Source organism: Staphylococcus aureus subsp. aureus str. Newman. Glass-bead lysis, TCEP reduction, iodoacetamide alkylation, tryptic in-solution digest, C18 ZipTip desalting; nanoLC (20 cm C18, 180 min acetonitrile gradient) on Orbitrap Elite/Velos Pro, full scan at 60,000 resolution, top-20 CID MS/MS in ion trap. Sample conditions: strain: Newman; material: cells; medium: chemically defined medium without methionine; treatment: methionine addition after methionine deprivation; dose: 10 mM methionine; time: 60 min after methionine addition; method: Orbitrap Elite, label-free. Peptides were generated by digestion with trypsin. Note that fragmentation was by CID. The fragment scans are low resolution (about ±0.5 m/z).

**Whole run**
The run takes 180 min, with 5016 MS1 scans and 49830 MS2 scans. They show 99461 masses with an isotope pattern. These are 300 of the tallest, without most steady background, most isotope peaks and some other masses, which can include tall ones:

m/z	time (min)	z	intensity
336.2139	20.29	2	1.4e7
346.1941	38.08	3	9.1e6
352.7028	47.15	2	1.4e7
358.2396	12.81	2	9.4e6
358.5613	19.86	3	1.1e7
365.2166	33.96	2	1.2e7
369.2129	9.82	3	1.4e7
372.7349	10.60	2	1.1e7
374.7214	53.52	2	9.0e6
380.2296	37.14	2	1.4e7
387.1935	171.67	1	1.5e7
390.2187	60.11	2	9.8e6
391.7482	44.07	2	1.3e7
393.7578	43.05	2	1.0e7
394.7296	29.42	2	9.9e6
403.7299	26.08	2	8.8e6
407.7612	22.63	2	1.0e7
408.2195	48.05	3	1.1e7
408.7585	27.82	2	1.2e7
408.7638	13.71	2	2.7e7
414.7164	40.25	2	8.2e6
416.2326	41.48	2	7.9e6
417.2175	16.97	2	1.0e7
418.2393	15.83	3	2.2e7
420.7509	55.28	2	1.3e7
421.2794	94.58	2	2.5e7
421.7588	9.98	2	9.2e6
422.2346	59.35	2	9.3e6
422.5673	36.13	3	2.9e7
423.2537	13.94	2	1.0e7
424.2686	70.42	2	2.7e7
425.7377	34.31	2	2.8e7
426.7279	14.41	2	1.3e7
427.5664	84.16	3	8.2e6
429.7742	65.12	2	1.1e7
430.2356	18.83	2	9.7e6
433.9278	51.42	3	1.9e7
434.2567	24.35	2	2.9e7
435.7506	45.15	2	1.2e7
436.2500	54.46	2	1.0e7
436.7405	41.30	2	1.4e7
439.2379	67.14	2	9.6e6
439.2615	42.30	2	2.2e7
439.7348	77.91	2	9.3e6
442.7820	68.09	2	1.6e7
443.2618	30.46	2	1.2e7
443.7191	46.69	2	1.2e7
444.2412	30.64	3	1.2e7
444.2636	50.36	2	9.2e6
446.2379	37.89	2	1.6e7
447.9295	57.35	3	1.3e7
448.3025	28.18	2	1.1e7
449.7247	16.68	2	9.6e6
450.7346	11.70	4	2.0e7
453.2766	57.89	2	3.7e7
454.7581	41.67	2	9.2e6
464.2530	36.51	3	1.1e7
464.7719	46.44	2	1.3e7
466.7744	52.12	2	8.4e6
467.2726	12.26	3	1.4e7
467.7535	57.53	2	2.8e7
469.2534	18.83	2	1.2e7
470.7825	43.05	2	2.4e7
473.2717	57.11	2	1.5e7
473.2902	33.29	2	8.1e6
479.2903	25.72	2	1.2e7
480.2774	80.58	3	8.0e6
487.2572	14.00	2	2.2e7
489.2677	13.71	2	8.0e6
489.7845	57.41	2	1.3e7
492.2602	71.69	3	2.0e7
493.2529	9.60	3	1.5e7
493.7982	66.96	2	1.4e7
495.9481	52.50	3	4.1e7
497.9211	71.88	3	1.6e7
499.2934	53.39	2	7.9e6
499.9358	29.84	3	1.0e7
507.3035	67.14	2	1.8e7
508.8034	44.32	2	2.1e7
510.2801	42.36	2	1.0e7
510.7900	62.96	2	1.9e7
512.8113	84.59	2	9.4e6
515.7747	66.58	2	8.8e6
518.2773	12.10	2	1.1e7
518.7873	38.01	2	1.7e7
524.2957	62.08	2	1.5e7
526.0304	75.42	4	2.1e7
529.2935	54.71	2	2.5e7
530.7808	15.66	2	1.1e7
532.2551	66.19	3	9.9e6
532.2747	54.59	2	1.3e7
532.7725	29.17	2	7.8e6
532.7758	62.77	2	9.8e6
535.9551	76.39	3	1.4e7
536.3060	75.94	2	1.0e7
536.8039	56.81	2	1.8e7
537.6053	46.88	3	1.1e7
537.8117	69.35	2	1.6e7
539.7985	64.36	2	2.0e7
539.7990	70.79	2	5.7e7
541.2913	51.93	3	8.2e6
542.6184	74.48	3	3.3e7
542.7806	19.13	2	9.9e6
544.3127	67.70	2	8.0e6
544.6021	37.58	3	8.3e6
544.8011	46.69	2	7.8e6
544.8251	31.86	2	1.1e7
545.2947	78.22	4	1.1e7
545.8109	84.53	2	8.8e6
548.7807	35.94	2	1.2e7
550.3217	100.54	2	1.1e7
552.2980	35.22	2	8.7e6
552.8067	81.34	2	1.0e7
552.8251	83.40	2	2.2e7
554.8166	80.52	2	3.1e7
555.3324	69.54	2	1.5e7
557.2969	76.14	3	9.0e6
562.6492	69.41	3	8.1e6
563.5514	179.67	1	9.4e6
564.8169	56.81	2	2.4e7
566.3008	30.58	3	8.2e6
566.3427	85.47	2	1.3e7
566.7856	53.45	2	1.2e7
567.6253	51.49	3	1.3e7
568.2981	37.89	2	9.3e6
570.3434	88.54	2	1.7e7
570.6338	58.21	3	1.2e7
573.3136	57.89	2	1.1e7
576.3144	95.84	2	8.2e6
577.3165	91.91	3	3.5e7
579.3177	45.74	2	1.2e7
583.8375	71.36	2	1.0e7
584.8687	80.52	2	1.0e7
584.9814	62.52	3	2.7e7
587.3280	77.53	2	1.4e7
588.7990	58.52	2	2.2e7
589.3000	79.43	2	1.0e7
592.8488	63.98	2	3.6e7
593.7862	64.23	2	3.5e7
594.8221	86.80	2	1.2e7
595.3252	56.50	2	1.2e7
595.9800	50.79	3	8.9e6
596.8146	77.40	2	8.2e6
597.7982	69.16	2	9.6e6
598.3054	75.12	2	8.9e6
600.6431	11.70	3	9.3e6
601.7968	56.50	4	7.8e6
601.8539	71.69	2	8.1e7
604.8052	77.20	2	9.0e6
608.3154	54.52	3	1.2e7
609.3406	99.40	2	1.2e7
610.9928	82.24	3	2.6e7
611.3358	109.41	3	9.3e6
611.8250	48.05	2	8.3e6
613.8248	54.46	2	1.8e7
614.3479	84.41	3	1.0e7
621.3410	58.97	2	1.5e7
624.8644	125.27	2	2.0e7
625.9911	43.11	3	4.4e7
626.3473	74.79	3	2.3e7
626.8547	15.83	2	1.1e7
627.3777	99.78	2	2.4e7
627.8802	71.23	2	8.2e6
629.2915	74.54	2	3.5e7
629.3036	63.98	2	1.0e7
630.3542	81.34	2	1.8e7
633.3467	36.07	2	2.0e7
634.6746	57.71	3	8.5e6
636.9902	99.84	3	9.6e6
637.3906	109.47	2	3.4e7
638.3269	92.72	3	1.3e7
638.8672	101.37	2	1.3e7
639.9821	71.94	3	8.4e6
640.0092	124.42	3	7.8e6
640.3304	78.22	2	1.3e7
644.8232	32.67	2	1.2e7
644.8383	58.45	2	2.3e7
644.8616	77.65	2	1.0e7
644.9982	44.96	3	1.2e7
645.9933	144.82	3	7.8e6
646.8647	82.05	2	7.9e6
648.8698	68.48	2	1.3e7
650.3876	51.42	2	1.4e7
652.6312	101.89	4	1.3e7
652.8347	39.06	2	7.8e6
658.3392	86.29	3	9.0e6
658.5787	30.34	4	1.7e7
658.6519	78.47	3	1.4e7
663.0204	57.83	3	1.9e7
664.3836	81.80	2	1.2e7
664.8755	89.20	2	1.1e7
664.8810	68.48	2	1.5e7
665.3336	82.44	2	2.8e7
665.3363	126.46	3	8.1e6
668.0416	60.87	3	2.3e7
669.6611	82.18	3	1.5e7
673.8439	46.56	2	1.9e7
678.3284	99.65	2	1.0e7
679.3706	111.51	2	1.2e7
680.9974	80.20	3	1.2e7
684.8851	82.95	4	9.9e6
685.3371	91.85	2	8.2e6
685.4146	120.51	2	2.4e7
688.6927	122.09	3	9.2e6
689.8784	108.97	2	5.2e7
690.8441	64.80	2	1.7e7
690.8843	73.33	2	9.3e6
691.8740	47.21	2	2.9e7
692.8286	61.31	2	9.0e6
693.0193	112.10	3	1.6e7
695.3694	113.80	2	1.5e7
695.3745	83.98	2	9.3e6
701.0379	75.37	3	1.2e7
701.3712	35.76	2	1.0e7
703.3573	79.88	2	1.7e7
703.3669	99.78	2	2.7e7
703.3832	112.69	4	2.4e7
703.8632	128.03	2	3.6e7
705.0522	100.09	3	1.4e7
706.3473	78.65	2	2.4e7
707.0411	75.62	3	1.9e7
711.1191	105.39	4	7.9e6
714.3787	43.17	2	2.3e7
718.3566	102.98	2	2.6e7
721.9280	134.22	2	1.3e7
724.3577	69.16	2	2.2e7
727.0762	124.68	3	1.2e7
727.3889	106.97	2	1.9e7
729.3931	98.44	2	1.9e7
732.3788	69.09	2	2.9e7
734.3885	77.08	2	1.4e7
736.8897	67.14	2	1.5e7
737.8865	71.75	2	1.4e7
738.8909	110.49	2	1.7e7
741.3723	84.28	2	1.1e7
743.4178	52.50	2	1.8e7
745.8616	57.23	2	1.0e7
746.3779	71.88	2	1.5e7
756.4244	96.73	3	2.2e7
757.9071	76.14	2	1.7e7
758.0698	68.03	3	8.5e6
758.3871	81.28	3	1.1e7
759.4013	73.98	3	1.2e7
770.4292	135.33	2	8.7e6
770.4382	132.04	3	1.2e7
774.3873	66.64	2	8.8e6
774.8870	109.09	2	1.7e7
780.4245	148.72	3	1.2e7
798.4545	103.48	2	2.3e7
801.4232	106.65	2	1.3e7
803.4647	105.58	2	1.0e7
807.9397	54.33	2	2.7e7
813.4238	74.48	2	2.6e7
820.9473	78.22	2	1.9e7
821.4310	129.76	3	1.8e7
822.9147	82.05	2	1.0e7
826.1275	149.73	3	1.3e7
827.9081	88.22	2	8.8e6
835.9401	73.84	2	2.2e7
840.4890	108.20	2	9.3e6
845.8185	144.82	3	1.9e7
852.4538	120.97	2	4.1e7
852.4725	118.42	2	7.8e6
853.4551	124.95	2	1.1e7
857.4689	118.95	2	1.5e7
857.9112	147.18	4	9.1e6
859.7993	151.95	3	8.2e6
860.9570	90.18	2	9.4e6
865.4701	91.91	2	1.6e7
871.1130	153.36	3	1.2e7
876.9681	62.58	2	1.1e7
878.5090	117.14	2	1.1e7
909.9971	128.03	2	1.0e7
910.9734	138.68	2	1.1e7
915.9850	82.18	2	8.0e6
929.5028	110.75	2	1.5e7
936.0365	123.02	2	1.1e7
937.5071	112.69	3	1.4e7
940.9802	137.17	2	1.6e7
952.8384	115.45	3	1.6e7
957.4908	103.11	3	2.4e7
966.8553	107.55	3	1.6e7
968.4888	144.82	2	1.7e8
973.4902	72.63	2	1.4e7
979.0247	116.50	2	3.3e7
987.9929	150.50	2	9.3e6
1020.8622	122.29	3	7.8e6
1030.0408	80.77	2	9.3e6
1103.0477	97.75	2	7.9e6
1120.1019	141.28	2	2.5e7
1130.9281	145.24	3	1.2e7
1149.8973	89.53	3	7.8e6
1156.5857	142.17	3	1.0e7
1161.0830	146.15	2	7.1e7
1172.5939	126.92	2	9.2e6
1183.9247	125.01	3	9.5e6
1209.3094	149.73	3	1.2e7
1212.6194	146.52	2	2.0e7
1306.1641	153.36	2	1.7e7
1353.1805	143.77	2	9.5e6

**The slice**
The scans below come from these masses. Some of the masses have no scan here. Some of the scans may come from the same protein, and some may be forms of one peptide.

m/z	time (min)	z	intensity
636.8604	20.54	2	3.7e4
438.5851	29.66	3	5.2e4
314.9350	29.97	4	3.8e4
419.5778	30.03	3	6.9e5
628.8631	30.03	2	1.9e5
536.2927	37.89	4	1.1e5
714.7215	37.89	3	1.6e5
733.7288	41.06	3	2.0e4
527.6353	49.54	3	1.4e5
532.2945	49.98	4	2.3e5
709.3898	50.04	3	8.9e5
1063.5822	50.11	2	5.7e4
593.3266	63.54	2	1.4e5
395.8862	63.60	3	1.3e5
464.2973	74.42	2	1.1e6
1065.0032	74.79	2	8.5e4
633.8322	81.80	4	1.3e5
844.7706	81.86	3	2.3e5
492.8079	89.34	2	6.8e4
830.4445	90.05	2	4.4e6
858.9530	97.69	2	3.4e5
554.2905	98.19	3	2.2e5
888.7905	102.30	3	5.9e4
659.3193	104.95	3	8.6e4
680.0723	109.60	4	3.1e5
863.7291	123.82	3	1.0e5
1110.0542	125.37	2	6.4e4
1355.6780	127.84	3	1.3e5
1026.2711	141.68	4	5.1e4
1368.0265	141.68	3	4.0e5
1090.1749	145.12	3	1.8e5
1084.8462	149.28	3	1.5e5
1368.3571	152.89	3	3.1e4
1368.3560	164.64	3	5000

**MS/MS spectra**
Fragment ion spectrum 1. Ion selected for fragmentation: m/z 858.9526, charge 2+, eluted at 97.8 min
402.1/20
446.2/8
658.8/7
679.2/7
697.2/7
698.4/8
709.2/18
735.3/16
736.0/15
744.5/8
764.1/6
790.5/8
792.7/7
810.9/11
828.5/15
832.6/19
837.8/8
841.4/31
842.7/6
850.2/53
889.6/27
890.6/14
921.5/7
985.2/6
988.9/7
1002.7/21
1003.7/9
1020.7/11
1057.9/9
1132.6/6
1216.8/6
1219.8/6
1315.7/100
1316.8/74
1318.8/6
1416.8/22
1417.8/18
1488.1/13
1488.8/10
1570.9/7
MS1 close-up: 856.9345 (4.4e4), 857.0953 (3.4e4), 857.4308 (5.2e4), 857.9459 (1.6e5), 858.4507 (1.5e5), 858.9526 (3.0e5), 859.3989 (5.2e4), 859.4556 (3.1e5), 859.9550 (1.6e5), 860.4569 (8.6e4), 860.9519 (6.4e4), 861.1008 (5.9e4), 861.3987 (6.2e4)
Interpreted peaks: 832.6 is y8+, 889.6 is y9+ +G, 1002.7 is y10+ +I, 1315.7 is y13+ +PSE, 1416.8 is y14+ +T, 709.2 is y14++, 744.5 is y15++ +A, 402.1 is b4+, 828.5 is b8+, 1570.9 is b16+, 697.2 is b7-H2O+, 850.2 is p-H2O++, 890.6 is y9+ iso1, 1003.7 is y10+ iso1, 1316.8 is y13+ iso1, 1417.8 is y14+ iso1
Peptide call: (cam)-TAATPSEIGSTLIEAAK - 35%
Source protein: Succinate--CoA ligase [ADP-forming] subunit alpha (sucD, P66866), if the peptide is right

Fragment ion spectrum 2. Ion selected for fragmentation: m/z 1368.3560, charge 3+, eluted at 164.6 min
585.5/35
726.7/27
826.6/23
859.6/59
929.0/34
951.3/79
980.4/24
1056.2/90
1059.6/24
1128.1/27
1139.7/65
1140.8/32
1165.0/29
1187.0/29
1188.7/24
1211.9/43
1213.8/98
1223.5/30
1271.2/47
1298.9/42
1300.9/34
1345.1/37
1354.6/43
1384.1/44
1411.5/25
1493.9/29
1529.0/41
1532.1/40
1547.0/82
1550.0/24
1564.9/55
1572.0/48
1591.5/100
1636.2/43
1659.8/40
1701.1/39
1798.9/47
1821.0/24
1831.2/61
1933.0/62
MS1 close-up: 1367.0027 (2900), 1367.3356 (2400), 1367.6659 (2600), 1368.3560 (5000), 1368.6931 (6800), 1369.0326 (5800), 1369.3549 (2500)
Interpreted peaks: none made
Peptide call: no peptide assigned

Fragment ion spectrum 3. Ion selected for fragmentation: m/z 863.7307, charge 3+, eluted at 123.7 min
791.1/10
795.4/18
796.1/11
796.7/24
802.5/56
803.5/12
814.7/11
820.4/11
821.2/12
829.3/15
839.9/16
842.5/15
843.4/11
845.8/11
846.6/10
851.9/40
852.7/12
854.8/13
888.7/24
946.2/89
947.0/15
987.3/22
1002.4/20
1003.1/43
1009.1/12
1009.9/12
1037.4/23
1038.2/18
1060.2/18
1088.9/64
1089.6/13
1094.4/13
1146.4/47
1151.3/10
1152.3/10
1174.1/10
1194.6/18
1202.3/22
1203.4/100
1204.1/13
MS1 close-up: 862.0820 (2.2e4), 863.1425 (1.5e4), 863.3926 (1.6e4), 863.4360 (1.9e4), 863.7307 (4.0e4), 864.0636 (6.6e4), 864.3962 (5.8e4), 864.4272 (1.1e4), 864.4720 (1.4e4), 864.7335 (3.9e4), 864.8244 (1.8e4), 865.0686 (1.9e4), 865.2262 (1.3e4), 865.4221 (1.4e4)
Interpreted peaks: 946.2 is y15++, 1060.2 is y17++ +DI, 1088.9 is y18++ +G, 1203.4 is y20++ +ND, 802.5 is y20+++, 795.4 is y6-H2O+, 888.7 is y14++ or b16++, 1146.4 is b11+ or y19++
Peptide call: ALNDGDIDM(ox)NAFQHFAFLDQYK - 90%
Source protein: Lipoprotein (NWMN_0428, A0A0H3K722)

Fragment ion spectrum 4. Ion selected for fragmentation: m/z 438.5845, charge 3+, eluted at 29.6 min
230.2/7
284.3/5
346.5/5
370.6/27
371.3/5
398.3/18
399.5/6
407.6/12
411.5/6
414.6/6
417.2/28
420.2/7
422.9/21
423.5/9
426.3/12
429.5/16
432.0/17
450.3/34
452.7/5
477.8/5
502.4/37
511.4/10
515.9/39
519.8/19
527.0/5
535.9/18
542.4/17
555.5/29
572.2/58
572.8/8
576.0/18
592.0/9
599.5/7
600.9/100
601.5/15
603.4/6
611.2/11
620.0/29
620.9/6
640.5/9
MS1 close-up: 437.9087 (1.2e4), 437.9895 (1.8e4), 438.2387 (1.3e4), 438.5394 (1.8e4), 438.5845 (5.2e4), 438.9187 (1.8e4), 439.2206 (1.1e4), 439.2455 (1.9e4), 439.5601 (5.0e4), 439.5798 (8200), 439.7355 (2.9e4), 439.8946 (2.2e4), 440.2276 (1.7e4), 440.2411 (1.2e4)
Interpreted peaks: 450.3 is y7++, 515.9 is y8++ +M, 572.2 is y9++ +I, 600.9 is y10++ +G, 284.3 is b3+ +IGI, 423.5 is b8++, 511.4 is b9-H2O++
Peptide call: IGIMPGYIH(cam)KK - 50%; else IGIMPGYIHK(cam)K - 20%
Source protein: Succinate--CoA ligase [ADP-forming] subunit alpha (sucD, P66866), if the peptide is right

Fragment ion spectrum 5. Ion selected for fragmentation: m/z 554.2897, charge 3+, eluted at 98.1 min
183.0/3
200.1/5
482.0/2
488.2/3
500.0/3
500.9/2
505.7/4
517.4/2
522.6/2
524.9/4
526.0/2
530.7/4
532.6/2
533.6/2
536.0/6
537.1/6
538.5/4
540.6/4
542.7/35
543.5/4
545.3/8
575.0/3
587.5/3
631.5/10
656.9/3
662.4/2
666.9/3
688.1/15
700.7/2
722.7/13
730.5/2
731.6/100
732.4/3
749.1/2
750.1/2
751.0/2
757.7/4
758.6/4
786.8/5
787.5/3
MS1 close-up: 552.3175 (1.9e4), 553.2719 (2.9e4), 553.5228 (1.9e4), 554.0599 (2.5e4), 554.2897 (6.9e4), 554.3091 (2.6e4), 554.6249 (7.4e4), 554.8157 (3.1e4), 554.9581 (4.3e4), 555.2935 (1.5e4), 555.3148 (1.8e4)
Interpreted peaks: 517.4 is y9++, 575.0 is y10++ +D, 631.5 is y11++ +L, 688.1 is y12++ +I, 731.6 is y13++ +S, 200.1 is b2+ +AQ, 722.7 is y13-H2O++, 183.0 is b2-NH3+
Peptide call: AQSILDITSDSVFHK - 99%
Source protein: Transcription factor FapR (fapR, P67619)

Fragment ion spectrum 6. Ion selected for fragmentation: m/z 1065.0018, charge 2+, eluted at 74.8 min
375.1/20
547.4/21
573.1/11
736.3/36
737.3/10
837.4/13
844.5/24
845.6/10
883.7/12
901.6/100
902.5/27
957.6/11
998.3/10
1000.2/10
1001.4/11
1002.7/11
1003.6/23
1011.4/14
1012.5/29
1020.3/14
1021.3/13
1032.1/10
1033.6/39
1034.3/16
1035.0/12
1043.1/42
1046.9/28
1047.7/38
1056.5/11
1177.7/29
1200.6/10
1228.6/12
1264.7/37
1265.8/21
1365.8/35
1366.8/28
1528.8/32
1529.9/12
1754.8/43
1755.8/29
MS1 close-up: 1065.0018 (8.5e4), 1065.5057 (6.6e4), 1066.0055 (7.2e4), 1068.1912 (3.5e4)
Interpreted peaks: 547.4 is y5+, 844.5 is y8+ +PTV, 901.6 is y9+ +G, 1177.7 is y11+ +LY, 1264.7 is y12+ +S, 1365.8 is y13+ +T, 1528.8 is y14+ +Y, 1228.6 is b10+, 1754.8 is b16+, 736.3 is a6+, 837.4 is a7+, 1200.6 is a10+, 845.6 is y8+ iso1, 902.5 is y9+ iso1, 1265.8 is y12+ iso1, 1366.8 is y13+ iso1, 1529.9 is y14+ iso1, 1755.8 is b16+ iso1
Peptide call: M(ox)T(-h2o)QNQYTSLYGPTVGDSIR - 35%
Source protein: Urease subunit alpha (ureC, A6QJD0), if the peptide is right

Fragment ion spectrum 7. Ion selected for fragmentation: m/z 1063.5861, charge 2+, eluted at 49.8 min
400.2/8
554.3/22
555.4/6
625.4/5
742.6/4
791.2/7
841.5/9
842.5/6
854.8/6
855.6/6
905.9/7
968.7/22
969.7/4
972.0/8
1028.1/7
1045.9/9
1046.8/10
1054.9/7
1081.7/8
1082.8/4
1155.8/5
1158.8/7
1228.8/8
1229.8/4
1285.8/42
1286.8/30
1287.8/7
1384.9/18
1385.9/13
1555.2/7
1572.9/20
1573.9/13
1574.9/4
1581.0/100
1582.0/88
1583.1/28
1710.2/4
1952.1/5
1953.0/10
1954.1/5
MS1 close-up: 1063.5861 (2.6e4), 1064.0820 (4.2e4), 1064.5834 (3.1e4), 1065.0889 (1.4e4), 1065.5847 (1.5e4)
Interpreted peaks: 554.3 is y5+, 968.7 is y10+, 1081.7 is y11+ +I, 1228.8 is y12+ +F, 1285.8 is y13+ +G, 1384.9 is y14+ +V, 1581.0 is y16+ +PV, 791.2 is y16++, 905.9 is y18++ +TK, 1028.1 is y20++ +NM, 841.5 is b8+, 1158.8 is b11+ +GFI, 1572.9 is b16+, 1952.1 is b20+, 400.2 is b4-H2O+, 1054.9 is p-H2O++, 555.4 is y5+ iso1, 842.5 is b8+ iso1, 969.7 is y10+ iso1, 1082.8 is y11+ iso1, 1229.8 is y12+ iso1, 1286.8 is y13+ iso1, 1385.9 is y14+ iso1, 1573.9 is b16+ iso1, 1582.0 is y16+ iso1
Peptide call: ANMTKPVVGFIGGQTAPPGKR - 99%
Source protein: Succinate--CoA ligase [ADP-forming] subunit alpha (sucD, P66866)

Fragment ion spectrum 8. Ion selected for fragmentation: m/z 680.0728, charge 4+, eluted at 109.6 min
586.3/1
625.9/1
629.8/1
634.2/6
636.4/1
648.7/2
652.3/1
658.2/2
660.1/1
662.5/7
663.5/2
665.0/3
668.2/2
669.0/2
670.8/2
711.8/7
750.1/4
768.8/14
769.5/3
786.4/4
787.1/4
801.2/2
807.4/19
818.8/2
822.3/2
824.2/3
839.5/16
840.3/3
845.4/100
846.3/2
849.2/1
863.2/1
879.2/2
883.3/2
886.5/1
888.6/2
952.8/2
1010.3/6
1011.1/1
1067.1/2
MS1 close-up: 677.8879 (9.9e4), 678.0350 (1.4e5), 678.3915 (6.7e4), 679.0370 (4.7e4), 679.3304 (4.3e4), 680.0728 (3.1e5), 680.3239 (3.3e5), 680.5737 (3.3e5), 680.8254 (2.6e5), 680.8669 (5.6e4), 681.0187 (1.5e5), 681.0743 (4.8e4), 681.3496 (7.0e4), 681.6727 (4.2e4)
Interpreted peaks: 879.2 is y14++, 768.8 is y19+++, 807.4 is y20+++ +D, 845.4 is y21+++ +N, 839.5 is y21-NH3+++ or y21-H2O+++
Peptide call: ALNDGDIDM(ox)NAFQHFAFLDQYKK - 99%
Source protein: Lipoprotein (NWMN_0428, A0A0H3K722)

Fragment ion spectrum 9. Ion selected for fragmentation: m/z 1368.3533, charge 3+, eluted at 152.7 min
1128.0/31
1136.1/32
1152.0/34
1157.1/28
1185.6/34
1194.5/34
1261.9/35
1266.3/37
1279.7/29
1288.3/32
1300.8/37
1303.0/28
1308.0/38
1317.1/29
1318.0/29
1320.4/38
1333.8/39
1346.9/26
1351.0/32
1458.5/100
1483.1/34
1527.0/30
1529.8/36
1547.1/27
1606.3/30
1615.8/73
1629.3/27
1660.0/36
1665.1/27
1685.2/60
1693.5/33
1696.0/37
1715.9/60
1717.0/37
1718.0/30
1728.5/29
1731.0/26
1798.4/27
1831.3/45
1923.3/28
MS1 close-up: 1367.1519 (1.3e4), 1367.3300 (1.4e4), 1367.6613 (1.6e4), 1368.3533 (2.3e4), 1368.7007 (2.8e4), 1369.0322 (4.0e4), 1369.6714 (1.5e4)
Interpreted peaks: 1547.1 is y15+, 1660.0 is y16+ +I, 1300.8 is b12+, 1308.0 is b26++, 1194.5 is y24++ or b23++
Peptide call: SGTLTYEAVHQLTEEGIGQTTAVGIGGDPVN(deam)GTNFIDVLK - 30%; else SGTLTYEAVHQ(deam)LTEEGIGQTTAVGIGGDPVNGTNFIDVLK - 10%; else SGTLTYEAVHQLTEEGIGQTTAVGIGGDPVNGTN(deam)FIDVLK - 5%
Source protein: Succinate--CoA ligase [ADP-forming] subunit alpha (sucD, P66866), if the peptide is right

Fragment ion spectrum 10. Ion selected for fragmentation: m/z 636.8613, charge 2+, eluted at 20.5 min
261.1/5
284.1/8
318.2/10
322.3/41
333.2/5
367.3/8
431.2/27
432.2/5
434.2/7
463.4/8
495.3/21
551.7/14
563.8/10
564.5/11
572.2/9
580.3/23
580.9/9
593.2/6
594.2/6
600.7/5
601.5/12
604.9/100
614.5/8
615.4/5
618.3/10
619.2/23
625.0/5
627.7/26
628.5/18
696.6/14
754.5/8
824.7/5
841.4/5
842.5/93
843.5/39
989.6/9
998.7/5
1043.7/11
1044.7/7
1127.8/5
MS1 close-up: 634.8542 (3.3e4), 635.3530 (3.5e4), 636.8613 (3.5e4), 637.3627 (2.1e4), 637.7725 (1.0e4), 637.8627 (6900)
Interpreted peaks: 842.5 is y7+, 989.6 is y8+ +M(ox), 495.3 is y8++, 580.3 is y10++ +GI, 284.1 is b3+ +IGI, 431.2 is b4+ +M(ox), 998.7 is b9+, 563.8 is b10++ +K, 627.7 is p-H2O++, 432.2 is b4+ iso1, 843.5 is y7+ iso1
Peptide call: IGIM(ox)PGYIHKK - 99%
Source protein: Succinate--CoA ligase [ADP-forming] subunit alpha (sucD, P66866)

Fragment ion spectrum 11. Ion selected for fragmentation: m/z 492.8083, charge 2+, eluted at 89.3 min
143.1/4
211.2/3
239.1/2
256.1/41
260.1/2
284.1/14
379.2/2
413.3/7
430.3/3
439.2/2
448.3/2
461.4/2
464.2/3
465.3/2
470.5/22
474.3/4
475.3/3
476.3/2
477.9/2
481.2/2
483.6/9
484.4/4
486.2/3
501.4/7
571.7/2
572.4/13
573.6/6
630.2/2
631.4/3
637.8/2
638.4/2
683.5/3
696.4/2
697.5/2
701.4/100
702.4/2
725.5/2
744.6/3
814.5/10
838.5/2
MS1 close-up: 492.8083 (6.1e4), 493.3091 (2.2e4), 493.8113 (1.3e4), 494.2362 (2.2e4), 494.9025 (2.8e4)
Interpreted peaks: 430.3 is y4+, 501.4 is y5+ +A, 572.4 is y6+ +A, 701.4 is y7+ +E, 814.5 is y8+ +L, 284.1 is b2+ +(cam)-LL, 725.5 is b7+, 838.5 is b8+ +I, 683.5 is y7-H2O+, 143.1 is a1+, 256.1 is a2+, 483.6 is p-H2O++, 573.6 is y6+ iso1, 702.4 is y7+ iso1
Peptide call: (cam)-LLEAAGLIK - 85%
Source protein: Lipoprotein (NWMN_0428, A0A0H3K722)

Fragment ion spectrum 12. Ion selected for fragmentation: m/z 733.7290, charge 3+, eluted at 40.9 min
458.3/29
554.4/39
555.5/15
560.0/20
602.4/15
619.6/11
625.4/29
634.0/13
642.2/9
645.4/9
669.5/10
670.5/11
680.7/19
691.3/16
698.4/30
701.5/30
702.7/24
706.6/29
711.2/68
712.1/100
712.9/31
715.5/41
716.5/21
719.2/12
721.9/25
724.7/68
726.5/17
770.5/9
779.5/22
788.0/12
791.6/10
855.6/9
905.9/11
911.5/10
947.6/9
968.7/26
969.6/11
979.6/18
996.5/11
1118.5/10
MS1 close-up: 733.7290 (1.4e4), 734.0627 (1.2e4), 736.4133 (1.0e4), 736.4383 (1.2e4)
Interpreted peaks: 554.4 is y5+, 625.4 is y6+ +A, 726.5 is y7+ +T, 911.5 is y9+ +GQ, 968.7 is y10+ +G, 905.9 is y18++, 691.3 is y20+++ +NM(ox), 1118.5 is b10+, 560.0 is b10++, 788.0 is b15++, 602.4 is b5-NH3+, 698.4 is b6-H2O+, 555.5 is y5+ iso1, 969.6 is y10+ iso1
Peptide call: (cam)-ANM(ox)TKPVVGFIGGQTAPPGKR - 35%
Source protein: Succinate--CoA ligase [ADP-forming] subunit alpha (sucD, P66866), if the peptide is right

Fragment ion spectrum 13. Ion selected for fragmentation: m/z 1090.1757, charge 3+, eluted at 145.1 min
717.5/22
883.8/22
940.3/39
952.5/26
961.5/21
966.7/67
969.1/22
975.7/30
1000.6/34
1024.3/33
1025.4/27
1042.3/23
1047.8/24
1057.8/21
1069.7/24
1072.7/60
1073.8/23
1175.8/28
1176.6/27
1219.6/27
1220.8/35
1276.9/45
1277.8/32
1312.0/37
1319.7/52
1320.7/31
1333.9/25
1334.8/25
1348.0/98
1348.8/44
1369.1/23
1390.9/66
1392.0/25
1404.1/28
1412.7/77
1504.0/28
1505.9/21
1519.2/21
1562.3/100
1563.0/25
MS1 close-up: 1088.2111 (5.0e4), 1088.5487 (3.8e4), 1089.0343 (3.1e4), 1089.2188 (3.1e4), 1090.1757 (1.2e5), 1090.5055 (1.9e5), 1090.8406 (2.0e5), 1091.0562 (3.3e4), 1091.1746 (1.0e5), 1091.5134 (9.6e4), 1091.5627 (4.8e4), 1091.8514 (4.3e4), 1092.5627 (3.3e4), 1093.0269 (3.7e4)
Interpreted peaks: 717.5 is y6+, 975.7 is y8+ +EE, 1175.8 is y10+ +AE, 1276.9 is y11+ +T, 1333.9 is y12+ +G, 1390.9 is y13+ +G, 1504.0 is y14+ +I, 1220.8 is b11+, 1319.7 is b12+ +V, 883.8 is b16++, 940.3 is b17++ +I, 1047.8 is b20++ +GGT, 1348.0 is b26++, 1563.0 is b14-NH3+, 1277.8 is y11+ iso1, 1320.7 is b12+ iso1, 1334.8 is y12+ iso1, 1392.0 is y13+ iso1
Peptide call: AFNEDDETKAVVM(ox)IGEIGGTAEEEAAEWIK - 90%
Source protein: Succinate--CoA ligase [ADP-forming] subunit alpha (sucD, P66866)

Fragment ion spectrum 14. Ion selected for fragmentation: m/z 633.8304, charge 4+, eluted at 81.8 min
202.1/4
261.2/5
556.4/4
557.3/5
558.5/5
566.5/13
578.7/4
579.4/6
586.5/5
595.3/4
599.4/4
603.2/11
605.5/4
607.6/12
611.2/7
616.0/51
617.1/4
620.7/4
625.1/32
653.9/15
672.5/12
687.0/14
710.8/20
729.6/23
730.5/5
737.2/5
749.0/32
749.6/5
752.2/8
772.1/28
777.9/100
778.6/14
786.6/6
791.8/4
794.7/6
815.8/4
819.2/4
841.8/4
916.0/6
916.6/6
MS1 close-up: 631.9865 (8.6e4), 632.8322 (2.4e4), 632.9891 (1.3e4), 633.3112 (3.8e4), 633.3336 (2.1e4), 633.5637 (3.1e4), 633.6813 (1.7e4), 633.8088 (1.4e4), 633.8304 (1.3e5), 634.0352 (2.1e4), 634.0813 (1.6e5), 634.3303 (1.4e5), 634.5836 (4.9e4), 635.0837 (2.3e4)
Interpreted peaks: 566.5 is y10++, 616.0 is y11++ +V, 672.5 is y12++ +I, 729.6 is y13++ +N, 916.0 is y16++ +PYI, 653.9 is y17+++ +K, 687.0 is y18+++ +V, 710.8 is y19+++ +A, 749.0 is y20+++ +D, 202.1 is b2+ +SN, 595.3 is b11++, 607.6 is y11-NH3++, 772.1 is y21-H2O+++ or y21-NH3+++
Peptide call: SNSDAVKPYINIVAVNDKDLDNK - 99%
Source protein: Lipoprotein (NWMN_0428, A0A0H3K722)

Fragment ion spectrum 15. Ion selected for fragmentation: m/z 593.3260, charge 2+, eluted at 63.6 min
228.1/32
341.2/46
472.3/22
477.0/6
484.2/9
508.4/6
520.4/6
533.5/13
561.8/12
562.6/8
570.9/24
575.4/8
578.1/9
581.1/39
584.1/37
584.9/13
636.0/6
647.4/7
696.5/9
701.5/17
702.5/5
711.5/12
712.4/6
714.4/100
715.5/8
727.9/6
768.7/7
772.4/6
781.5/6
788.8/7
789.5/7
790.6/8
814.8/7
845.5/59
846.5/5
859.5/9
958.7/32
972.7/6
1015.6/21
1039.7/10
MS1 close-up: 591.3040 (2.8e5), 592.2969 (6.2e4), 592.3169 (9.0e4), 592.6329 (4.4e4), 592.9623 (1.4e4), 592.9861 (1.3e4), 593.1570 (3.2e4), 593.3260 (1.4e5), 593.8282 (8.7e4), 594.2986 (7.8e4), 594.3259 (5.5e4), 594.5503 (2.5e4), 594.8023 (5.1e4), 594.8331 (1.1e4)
Interpreted peaks: 714.4 is y6+, 845.5 is y7+ +M, 958.7 is y8+ +I, 1015.6 is y9+ +G, 508.4 is y9++, 228.1 is b2+ +(cam)-IG, 341.2 is b3+ +I, 472.3 is b4+ +M, 1039.7 is b9+, 520.4 is b9++, 772.4 is b7-NH3+, 584.1 is p-H2O++, 715.5 is y6+ iso1, 846.5 is y7+ iso1
Peptide call: (cam)-IGIMPGYIHK - 85%
Source protein: Succinate--CoA ligase [ADP-forming] subunit alpha (sucD, P66866)

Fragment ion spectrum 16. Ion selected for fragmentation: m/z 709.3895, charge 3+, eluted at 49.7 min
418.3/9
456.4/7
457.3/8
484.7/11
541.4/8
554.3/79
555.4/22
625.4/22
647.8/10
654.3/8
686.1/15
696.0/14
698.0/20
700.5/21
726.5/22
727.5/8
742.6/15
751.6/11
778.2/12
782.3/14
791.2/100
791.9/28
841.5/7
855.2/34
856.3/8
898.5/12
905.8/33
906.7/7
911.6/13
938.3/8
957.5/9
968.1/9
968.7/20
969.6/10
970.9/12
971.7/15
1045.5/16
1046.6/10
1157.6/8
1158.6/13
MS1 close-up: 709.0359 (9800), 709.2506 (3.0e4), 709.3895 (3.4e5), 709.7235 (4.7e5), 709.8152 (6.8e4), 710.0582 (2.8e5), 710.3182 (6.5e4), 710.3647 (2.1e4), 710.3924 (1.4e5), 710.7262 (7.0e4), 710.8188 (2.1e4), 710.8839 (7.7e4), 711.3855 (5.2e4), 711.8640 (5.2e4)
The same neutral mass as scan 7, in a different charge state and at about the same time. Recurring here: scan 7's b8+, b11+, y5+, y10+, y16++ and y18++.
Interpreted peaks: 457.3 is y4+, 554.3 is y5+ +P, 625.4 is y6+ +A, 726.5 is y7+ +T, 911.6 is y9+ +GQ, 968.7 is y10+ +G, 484.7 is y10++, 541.4 is y11++ +I, 791.2 is y16++, 855.2 is y17++ +K, 905.8 is y18++ +T, 647.8 is y19+++ +M, 686.1 is y20+++ +N, 418.3 is b4+, 841.5 is b8+, 898.5 is b9+ +G, 1045.5 is b10+ +F, 1158.6 is b11+ +I, 751.6 is b15++, 742.6 is y15++ or b15-H2O++, 555.4 is y5+ iso1, 727.5 is y7+ iso1, 969.6 is y10+ iso1, 1046.6 is b10+ iso1
Peptide call: ANMTKPVVGFIGGQTAPPGKR - 99%
Source protein: Succinate--CoA ligase [ADP-forming] subunit alpha (sucD, P66866)

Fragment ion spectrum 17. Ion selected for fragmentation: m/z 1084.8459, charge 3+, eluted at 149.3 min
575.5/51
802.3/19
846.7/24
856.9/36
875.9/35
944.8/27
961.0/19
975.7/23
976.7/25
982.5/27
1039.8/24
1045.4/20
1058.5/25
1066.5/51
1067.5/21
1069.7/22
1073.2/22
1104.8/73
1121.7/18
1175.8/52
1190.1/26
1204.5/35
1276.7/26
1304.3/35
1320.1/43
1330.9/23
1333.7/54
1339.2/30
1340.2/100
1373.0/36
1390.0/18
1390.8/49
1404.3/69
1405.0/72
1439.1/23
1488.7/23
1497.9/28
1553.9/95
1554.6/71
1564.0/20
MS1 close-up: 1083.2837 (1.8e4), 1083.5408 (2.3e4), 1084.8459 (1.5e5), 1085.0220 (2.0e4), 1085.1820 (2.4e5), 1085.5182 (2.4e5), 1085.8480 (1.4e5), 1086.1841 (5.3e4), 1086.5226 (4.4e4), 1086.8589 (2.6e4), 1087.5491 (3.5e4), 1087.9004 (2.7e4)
Against scan 13, the neutral mass is about 15.99 Da lighter. The peaks in common include that scan's y8+, y10+, y11+, y12+ and y13+. Moved by the same mass, divided by the ion's charge: that scan's b16++ to 875.9, b20++ to 1039.8.
Interpreted peaks: 575.5 is y4+, 846.7 is y7+ +EAA, 975.7 is y8+ +E, 1104.8 is y9+ +E, 1175.8 is y10+ +A, 1276.7 is y11+ +T, 1333.7 is y12+ +G, 1390.8 is y13+ +G, 1121.7 is b10+, 1564.0 is b14+, 875.9 is b16++ +GE, 1039.8 is b20++, 1204.5 is b23++ +AEE, 1304.3 is b25++ +EA, 1404.3 is b27++ +AE, 1553.9 is b29++ +WI, 802.3 is b15-H2O++, 1330.9 is b26-H2O++, 1066.5 is y20++ or b21-H2O++
Peptide call: AFNEDDETKAVVMIGEIGGTAEEEAAEWIK - 99%
Source protein: Succinate--CoA ligase [ADP-forming] subunit alpha (sucD, P66866)

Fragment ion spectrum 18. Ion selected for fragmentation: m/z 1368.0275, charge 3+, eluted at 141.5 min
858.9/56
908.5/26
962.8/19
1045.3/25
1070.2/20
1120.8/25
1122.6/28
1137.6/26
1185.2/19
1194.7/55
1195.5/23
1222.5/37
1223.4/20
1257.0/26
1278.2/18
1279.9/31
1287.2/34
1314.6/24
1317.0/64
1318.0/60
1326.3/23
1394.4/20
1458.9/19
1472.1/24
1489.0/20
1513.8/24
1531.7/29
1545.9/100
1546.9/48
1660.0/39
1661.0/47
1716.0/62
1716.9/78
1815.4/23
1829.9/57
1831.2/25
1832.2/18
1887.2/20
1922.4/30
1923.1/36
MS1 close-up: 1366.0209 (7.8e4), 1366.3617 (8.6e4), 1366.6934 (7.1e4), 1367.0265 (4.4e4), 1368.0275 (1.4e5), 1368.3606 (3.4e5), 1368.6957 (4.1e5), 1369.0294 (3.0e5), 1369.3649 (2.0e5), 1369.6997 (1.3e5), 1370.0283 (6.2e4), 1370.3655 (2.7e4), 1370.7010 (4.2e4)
Interpreted peaks: 1120.8 is y10+, 1317.0 is y12+ +PV, 1489.0 is y14+ +GD, 1545.9 is y15+ +G, 1716.0 is y17+ +GI, 908.5 is y18++ +V, 1137.6 is y23++, 1222.5 is y25++ +GI, 1660.0 is b15+, 1716.9 is b16+ +G, 1829.9 is b17+ +I, 1887.2 is b18+ +G, 1922.4 is b38++, 858.9 is y17++ or b16++, 1318.0 is y12+ iso1, 1546.9 is y15+ iso1, 1661.0 is b15+ iso1
Peptide call: SGTLTYEAVHQLTEEGIGQTTAVGIGGDPVNGTNFIDVLK - 90%
Source protein: Succinate--CoA ligase [ADP-forming] subunit alpha (sucD, P66866)

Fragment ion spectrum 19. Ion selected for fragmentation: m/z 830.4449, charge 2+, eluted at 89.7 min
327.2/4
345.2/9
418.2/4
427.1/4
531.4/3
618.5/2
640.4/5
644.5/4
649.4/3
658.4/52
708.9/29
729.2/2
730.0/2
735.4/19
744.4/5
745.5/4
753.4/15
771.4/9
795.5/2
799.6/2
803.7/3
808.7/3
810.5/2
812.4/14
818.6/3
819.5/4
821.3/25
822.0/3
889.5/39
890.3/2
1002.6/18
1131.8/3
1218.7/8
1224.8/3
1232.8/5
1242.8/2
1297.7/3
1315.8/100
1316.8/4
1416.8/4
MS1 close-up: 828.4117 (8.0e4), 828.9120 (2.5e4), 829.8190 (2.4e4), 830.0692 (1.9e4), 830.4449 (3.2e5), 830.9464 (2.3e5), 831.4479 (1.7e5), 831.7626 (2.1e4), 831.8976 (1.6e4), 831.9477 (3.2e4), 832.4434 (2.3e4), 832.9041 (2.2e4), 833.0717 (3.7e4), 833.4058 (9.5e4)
Interpreted peaks: 418.2 is y4+, 531.4 is y5+ +I, 644.5 is y6+ +L, 745.5 is y7+ +T, 889.5 is y9+ +GS, 1002.6 is y10+ +I, 1131.8 is y11+ +E, 1218.7 is y12+ +S, 1315.8 is y13+ +P, 1416.8 is y14+ +T, 708.9 is y14++, 744.4 is y15++ +A, 345.2 is b4+, 658.4 is b7+ +PSE, 771.4 is b8+ +I, 1242.8 is b13+, 1297.7 is y13-H2O+, 649.4 is y13-H2O++, 735.4 is y15-H2O++, 327.2 is b4-H2O+, 640.4 is b7-H2O+, 753.4 is b8-H2O+, 810.5 is b9-H2O+, 1224.8 is b13-H2O+, 821.3 is p-H2O++, 1316.8 is y13+ iso1
Peptide call: TAATPSEIGSTLIEAAK - 99%
Source protein: Succinate--CoA ligase [ADP-forming] subunit alpha (sucD, P66866)

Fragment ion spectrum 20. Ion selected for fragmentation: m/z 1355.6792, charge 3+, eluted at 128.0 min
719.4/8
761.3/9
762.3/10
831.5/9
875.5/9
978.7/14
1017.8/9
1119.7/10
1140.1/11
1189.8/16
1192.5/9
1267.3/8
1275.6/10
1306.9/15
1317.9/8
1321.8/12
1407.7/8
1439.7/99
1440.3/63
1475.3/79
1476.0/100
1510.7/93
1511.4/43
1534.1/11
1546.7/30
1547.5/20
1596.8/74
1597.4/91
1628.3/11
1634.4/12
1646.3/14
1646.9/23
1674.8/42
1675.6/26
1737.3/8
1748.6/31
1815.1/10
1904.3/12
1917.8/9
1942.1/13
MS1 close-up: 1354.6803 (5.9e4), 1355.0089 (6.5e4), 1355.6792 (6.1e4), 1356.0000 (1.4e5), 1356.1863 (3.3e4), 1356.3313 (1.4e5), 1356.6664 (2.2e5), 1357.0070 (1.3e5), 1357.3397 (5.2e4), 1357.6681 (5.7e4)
Interpreted peaks: none made
Peptide call: no peptide assigned

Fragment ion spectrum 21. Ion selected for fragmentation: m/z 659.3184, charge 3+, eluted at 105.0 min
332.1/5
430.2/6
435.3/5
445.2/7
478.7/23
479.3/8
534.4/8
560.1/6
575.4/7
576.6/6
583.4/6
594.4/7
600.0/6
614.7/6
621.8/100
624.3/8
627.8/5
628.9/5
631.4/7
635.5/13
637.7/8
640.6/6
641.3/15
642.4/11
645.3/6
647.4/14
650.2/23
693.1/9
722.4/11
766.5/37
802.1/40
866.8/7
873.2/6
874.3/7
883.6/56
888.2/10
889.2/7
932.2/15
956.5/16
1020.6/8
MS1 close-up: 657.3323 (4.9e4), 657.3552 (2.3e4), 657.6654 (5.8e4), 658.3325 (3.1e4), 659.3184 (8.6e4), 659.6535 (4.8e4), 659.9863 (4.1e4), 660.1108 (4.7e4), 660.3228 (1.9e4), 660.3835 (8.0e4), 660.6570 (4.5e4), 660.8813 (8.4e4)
Interpreted peaks: none made
Peptide call: none found

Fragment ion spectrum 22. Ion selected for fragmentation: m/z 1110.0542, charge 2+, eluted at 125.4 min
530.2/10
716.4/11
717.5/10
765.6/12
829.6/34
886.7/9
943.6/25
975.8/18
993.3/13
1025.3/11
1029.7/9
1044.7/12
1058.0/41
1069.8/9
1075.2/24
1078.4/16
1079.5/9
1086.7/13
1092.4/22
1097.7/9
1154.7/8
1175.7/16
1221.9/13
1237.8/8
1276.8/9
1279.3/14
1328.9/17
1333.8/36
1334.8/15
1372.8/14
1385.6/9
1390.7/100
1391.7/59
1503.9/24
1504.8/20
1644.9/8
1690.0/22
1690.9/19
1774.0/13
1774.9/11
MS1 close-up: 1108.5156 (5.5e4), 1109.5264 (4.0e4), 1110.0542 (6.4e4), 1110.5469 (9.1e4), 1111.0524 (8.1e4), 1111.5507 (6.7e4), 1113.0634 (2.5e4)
Compared with scan 13, the neutral mass is about 1049.41 Da lighter. The peaks in common include that scan's y6+, y10+, y11+, y12+, y13+ and y14+.
Interpreted peaks: 717.5 is y6+, 1175.7 is y10+, 1276.8 is y11+ +T, 1333.8 is y12+ +G, 1390.7 is y13+ +G, 1503.9 is y14+ +I, 1690.0 is y16+ +GE, 1025.3 is y19++ +VM(ox)I, 716.4 is b7+, 829.6 is b8+ +I, 886.7 is b9+ +G, 943.6 is b10+ +G, 1044.7 is b11+ +T, 1644.9 is b17+, 1774.0 is b18+ +E, 1086.7 is y9-H2O+, 1372.8 is y13-H2O+, 1097.7 is b12-H2O+, 975.8 is y18++ or y8+, 1334.8 is y12+ iso1, 1391.7 is y13+ iso1, 1504.8 is y14+ iso1, 1690.9 is y16+ iso1, 1774.9 is b18+ iso1
Peptide call: AVVM(ox)IGEIGGTAEEEAAEWIK - 99%
Source protein: Succinate--CoA ligase [ADP-forming] subunit alpha (sucD, P66866)

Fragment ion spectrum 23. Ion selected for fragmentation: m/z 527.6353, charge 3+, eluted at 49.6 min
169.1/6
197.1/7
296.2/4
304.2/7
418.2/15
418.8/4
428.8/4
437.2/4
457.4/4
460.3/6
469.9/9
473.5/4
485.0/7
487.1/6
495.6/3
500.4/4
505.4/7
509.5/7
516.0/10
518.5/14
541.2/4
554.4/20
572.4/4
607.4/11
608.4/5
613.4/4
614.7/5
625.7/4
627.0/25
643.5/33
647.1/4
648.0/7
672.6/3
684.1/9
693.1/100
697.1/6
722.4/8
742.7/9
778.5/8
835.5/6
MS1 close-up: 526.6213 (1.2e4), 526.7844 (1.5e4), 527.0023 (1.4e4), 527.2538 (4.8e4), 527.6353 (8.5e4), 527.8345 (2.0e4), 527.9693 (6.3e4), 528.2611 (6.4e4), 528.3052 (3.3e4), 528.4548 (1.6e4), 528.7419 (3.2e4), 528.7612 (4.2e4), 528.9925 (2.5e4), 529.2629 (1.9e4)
Against scan 16, this peptide measures about 545.26 Da lighter. Recurring here: scan 16's y4+, y5+, y10++ and y11++. Shifted by that mass: that scan's b8+ to 296.2 (b3+ here), b10+ to 500.4 (b5+ here), b11+ to 613.4 (b6+ here).
Interpreted peaks: 457.4 is y4+, 554.4 is y5+ +P, 485.0 is y10++, 541.2 is y11++ +I, 643.5 is y13++ +GF, 693.1 is y14++ +V, 742.7 is y15++ +V, 197.1 is b2+ +PV, 296.2 is b3+ +V, 500.4 is b5+ +GF, 613.4 is b6+ +I, 607.4 is y6-H2O+, 684.1 is y14-H2O++, 469.9 is b10-H2O++, 169.1 is a2+
Peptide call: PVVGFIGGQTAPPGKR - 99%
Source protein: Succinate--CoA ligase [ADP-forming] subunit alpha (sucD, P66866)

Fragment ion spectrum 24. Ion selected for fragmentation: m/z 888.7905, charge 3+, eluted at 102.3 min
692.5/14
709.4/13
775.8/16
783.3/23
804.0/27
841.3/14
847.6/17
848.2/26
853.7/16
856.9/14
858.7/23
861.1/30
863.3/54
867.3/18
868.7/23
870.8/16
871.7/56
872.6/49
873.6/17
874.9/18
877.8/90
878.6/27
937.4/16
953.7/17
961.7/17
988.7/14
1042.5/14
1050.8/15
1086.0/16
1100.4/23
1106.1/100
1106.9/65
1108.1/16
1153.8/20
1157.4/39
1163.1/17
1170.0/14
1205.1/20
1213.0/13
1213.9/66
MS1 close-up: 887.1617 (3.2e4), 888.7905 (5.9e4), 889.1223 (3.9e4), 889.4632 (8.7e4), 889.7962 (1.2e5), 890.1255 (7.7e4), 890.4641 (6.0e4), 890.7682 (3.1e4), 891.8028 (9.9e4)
Interpreted peaks: none made
Peptide call: no peptide assigned

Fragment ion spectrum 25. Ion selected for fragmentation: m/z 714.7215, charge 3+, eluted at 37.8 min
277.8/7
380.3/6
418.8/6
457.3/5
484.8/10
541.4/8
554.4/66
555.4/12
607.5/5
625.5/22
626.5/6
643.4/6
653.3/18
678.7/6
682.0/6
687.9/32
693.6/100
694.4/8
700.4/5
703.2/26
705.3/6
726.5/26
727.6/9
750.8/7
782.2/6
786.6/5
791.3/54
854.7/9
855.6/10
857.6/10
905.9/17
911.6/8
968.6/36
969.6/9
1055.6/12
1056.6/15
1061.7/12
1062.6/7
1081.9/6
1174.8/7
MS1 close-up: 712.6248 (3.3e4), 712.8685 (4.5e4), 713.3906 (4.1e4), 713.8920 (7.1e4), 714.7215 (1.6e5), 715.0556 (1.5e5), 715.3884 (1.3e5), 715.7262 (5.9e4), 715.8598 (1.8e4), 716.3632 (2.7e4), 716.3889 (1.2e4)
Relative to scan 7, the neutral mass is about 15.99 Da heavier. Recurring here: that scan's y5+, y10+, y11+, y16++ and y18++. Shifted by that mass: scan 7's b8+ to 857.6, b11+ to 1174.8.
Interpreted peaks: 457.3 is y4+, 554.4 is y5+ +P, 277.8 is y5++, 625.5 is y6+ +A, 726.5 is y7+ +T, 911.6 is y9+ +GQ, 968.6 is y10+ +G, 484.8 is y10++, 1081.9 is y11+ +I, 541.4 is y11++, 643.4 is y13++ +GF, 791.3 is y16++ +PVV, 905.9 is y18++ +TK, 653.3 is y19+++ +M(ox), 857.6 is b8+, 1061.7 is b10+ +GF, 1174.8 is b11+ +I, 782.2 is y16-H2O++, 555.4 is y5+ iso1, 626.5 is y6+ iso1, 727.6 is y7+ iso1, 969.6 is y10+ iso1, 1062.6 is b10+ iso1
Peptide call: ANM(ox)TKPVVGFIGGQTAPPGKR - 99%
Source protein: Succinate--CoA ligase [ADP-forming] subunit alpha (sucD, P66866)

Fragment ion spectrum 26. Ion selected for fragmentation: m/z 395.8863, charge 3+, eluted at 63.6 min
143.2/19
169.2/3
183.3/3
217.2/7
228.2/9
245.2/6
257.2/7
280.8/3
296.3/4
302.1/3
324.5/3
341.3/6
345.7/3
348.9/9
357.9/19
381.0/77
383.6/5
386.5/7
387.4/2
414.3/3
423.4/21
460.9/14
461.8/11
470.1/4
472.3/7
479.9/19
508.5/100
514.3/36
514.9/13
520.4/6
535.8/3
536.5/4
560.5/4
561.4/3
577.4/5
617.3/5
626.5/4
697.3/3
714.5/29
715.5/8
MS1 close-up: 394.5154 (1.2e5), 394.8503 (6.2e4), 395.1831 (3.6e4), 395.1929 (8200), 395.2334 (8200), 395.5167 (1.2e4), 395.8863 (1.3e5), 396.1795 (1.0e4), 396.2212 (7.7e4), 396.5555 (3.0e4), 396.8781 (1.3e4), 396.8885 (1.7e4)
The same neutral mass as scan 15, in a different charge state and at about the same time. The peaks in common include scan 15's b2+, b3+, b4+, b9++, y6+ and y9++.
Interpreted peaks: 560.5 is y4+, 280.8 is y4++, 617.3 is y5+ +G, 714.5 is y6+ +P, 357.9 is y6++, 423.4 is y7++ +M, 479.9 is y8++ +I, 508.5 is y9++ +G, 228.2 is b2+ +(cam)-IG, 341.3 is b3+ +I, 472.3 is b4+ +M, 626.5 is b6+ +PG, 520.4 is b9++ +YIH, 143.2 is a1+, 715.5 is y6+ iso1
Peptide call: (cam)-IGIMPGYIHK - 70%
Source protein: Succinate--CoA ligase [ADP-forming] subunit alpha (sucD, P66866), if the peptide is right

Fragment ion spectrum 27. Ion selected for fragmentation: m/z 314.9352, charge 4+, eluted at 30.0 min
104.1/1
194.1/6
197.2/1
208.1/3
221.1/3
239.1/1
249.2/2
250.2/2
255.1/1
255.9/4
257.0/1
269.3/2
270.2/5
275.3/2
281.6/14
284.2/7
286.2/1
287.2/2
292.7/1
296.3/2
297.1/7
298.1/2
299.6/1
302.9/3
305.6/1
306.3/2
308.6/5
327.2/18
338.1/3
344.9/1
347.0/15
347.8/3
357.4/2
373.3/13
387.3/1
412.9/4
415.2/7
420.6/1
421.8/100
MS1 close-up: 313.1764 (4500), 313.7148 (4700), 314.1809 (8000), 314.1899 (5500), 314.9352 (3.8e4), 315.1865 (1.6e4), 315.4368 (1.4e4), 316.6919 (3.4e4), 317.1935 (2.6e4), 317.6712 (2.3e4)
Interpreted peaks: 373.3 is y6++, 421.8 is y7++ +P, 281.6 is y7+++, 284.2 is b3+ +IGI, 415.2 is b4+ +M
Peptide call: IGIMPGYIHKK - 98%
Source protein: Succinate--CoA ligase [ADP-forming] subunit alpha (sucD, P66866)

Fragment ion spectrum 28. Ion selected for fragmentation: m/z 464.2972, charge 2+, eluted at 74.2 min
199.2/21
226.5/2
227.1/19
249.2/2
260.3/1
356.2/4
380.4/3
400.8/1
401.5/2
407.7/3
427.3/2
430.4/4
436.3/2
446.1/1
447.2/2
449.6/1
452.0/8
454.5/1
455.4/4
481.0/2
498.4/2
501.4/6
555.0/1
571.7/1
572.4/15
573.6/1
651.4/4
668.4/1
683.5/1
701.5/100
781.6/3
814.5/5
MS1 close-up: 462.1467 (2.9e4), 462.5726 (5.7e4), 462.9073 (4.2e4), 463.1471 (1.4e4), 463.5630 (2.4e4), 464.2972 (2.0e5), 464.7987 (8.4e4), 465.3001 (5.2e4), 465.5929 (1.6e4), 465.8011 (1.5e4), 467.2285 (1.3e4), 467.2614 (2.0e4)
Against scan 11, the neutral mass is about 57.02 Da lighter. Recurring here: that scan's y4+, y5+, y6+, y7+ and y8+. Shifted by that mass: that scan's b2+ to 227.1, b7+ to 668.4, b8+ to 781.6.
Interpreted peaks: 260.3 is y2+ +IK, 430.4 is y4+ +GL, 501.4 is y5+ +A, 572.4 is y6+ +A, 701.5 is y7+ +E, 814.5 is y8+ +L, 407.7 is y8++, 227.1 is b2+ +LL, 427.3 is b4+ +EA, 498.4 is b5+ +A, 668.4 is b7+ +GL, 781.6 is b8+ +I, 199.2 is a2+, 455.4 is p-H2O++, 573.6 is y6+ iso1
Peptide call: LLEAAGLIK - 99%
Source protein: Lipoprotein (NWMN_0428, A0A0H3K722)

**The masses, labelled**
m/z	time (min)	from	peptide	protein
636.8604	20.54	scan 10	IGIM(ox)PGYIHKK	sucD
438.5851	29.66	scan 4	IGIMPGYIH(cam)KK (only a guess)	sucD, if the peptide is right
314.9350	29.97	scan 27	IGIMPGYIHKK	sucD
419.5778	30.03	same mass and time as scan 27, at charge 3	IGIMPGYIHKK	sucD
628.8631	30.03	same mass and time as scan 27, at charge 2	IGIMPGYIHKK	sucD
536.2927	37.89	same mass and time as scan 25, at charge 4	ANM(ox)TKPVVGFIGGQTAPPGKR	sucD
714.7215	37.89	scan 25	ANM(ox)TKPVVGFIGGQTAPPGKR	sucD
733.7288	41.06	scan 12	(cam)-ANM(ox)TKPVVGFIGGQTAPPGKR (only a guess)	sucD, if the peptide is right
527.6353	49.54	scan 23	PVVGFIGGQTAPPGKR	sucD
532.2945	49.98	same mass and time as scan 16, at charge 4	ANMTKPVVGFIGGQTAPPGKR	sucD
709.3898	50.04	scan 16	ANMTKPVVGFIGGQTAPPGKR	sucD
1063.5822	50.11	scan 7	ANMTKPVVGFIGGQTAPPGKR	sucD
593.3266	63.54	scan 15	(cam)-IGIMPGYIHK	sucD
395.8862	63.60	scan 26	(cam)-IGIMPGYIHK (uncertain)	sucD, if the peptide is right
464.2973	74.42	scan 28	LLEAAGLIK	Lipoprotein (A0A0H3K722)
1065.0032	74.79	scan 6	M(ox)T(-h2o)QNQYTSLYGPTVGDSIR (only a guess)	ureC, if the peptide is right
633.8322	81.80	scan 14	SNSDAVKPYINIVAVNDKDLDNK	Lipoprotein (A0A0H3K722)
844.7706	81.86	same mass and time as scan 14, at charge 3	SNSDAVKPYINIVAVNDKDLDNK	Lipoprotein (A0A0H3K722)
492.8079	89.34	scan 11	(cam)-LLEAAGLIK	Lipoprotein (A0A0H3K722)
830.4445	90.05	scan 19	TAATPSEIGSTLIEAAK	sucD
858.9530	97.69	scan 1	(cam)-TAATPSEIGSTLIEAAK (only a guess)	sucD, if the peptide is right
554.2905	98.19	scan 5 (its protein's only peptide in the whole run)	AQSILDITSDSVFHK	fapR (rests on one peptide)
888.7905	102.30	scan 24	not assigned	-
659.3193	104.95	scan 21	not assigned	-
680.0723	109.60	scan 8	ALNDGDIDM(ox)NAFQHFAFLDQYKK	Lipoprotein (A0A0H3K722)
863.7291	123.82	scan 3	ALNDGDIDM(ox)NAFQHFAFLDQYK	Lipoprotein (A0A0H3K722)
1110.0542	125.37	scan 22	AVVM(ox)IGEIGGTAEEEAAEWIK	sucD
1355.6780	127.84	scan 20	not assigned	-
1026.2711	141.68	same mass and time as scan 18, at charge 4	SGTLTYEAVHQLTEEGIGQTTAVGIGGDPVNGTNFIDVLK	sucD
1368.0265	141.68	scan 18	SGTLTYEAVHQLTEEGIGQTTAVGIGGDPVNGTNFIDVLK	sucD
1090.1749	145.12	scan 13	AFNEDDETKAVVM(ox)IGEIGGTAEEEAAEWIK	sucD
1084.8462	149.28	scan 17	AFNEDDETKAVVMIGEIGGTAEEEAAEWIK	sucD
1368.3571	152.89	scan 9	SGTLTYEAVHQLTEEGIGQTTAVGIGGDPVN(deam)GTNFIDVLK (only a guess)	sucD, if the peptide is right
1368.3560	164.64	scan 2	not assigned	-

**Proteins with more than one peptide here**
- Scans 3, 8, 11, 14 and 28: 4 peptides of Lipoprotein (NWMN_0428, A0A0H3K722). These scans cover residues 66-88, 140-148 and 213-235 of its 280 residues.
- Scans 7, 10, 13, 15, 16, 17, 18, 19, 22, 23, 25 and 27: 8 peptides of Succinate--CoA ligase [ADP-forming] subunit alpha (sucD, P66866). These scans cover residues 135-145, 154-244 and 273-289 of its 302 residues. Scans 1, 4, 9, 12 and 26 may belong here too.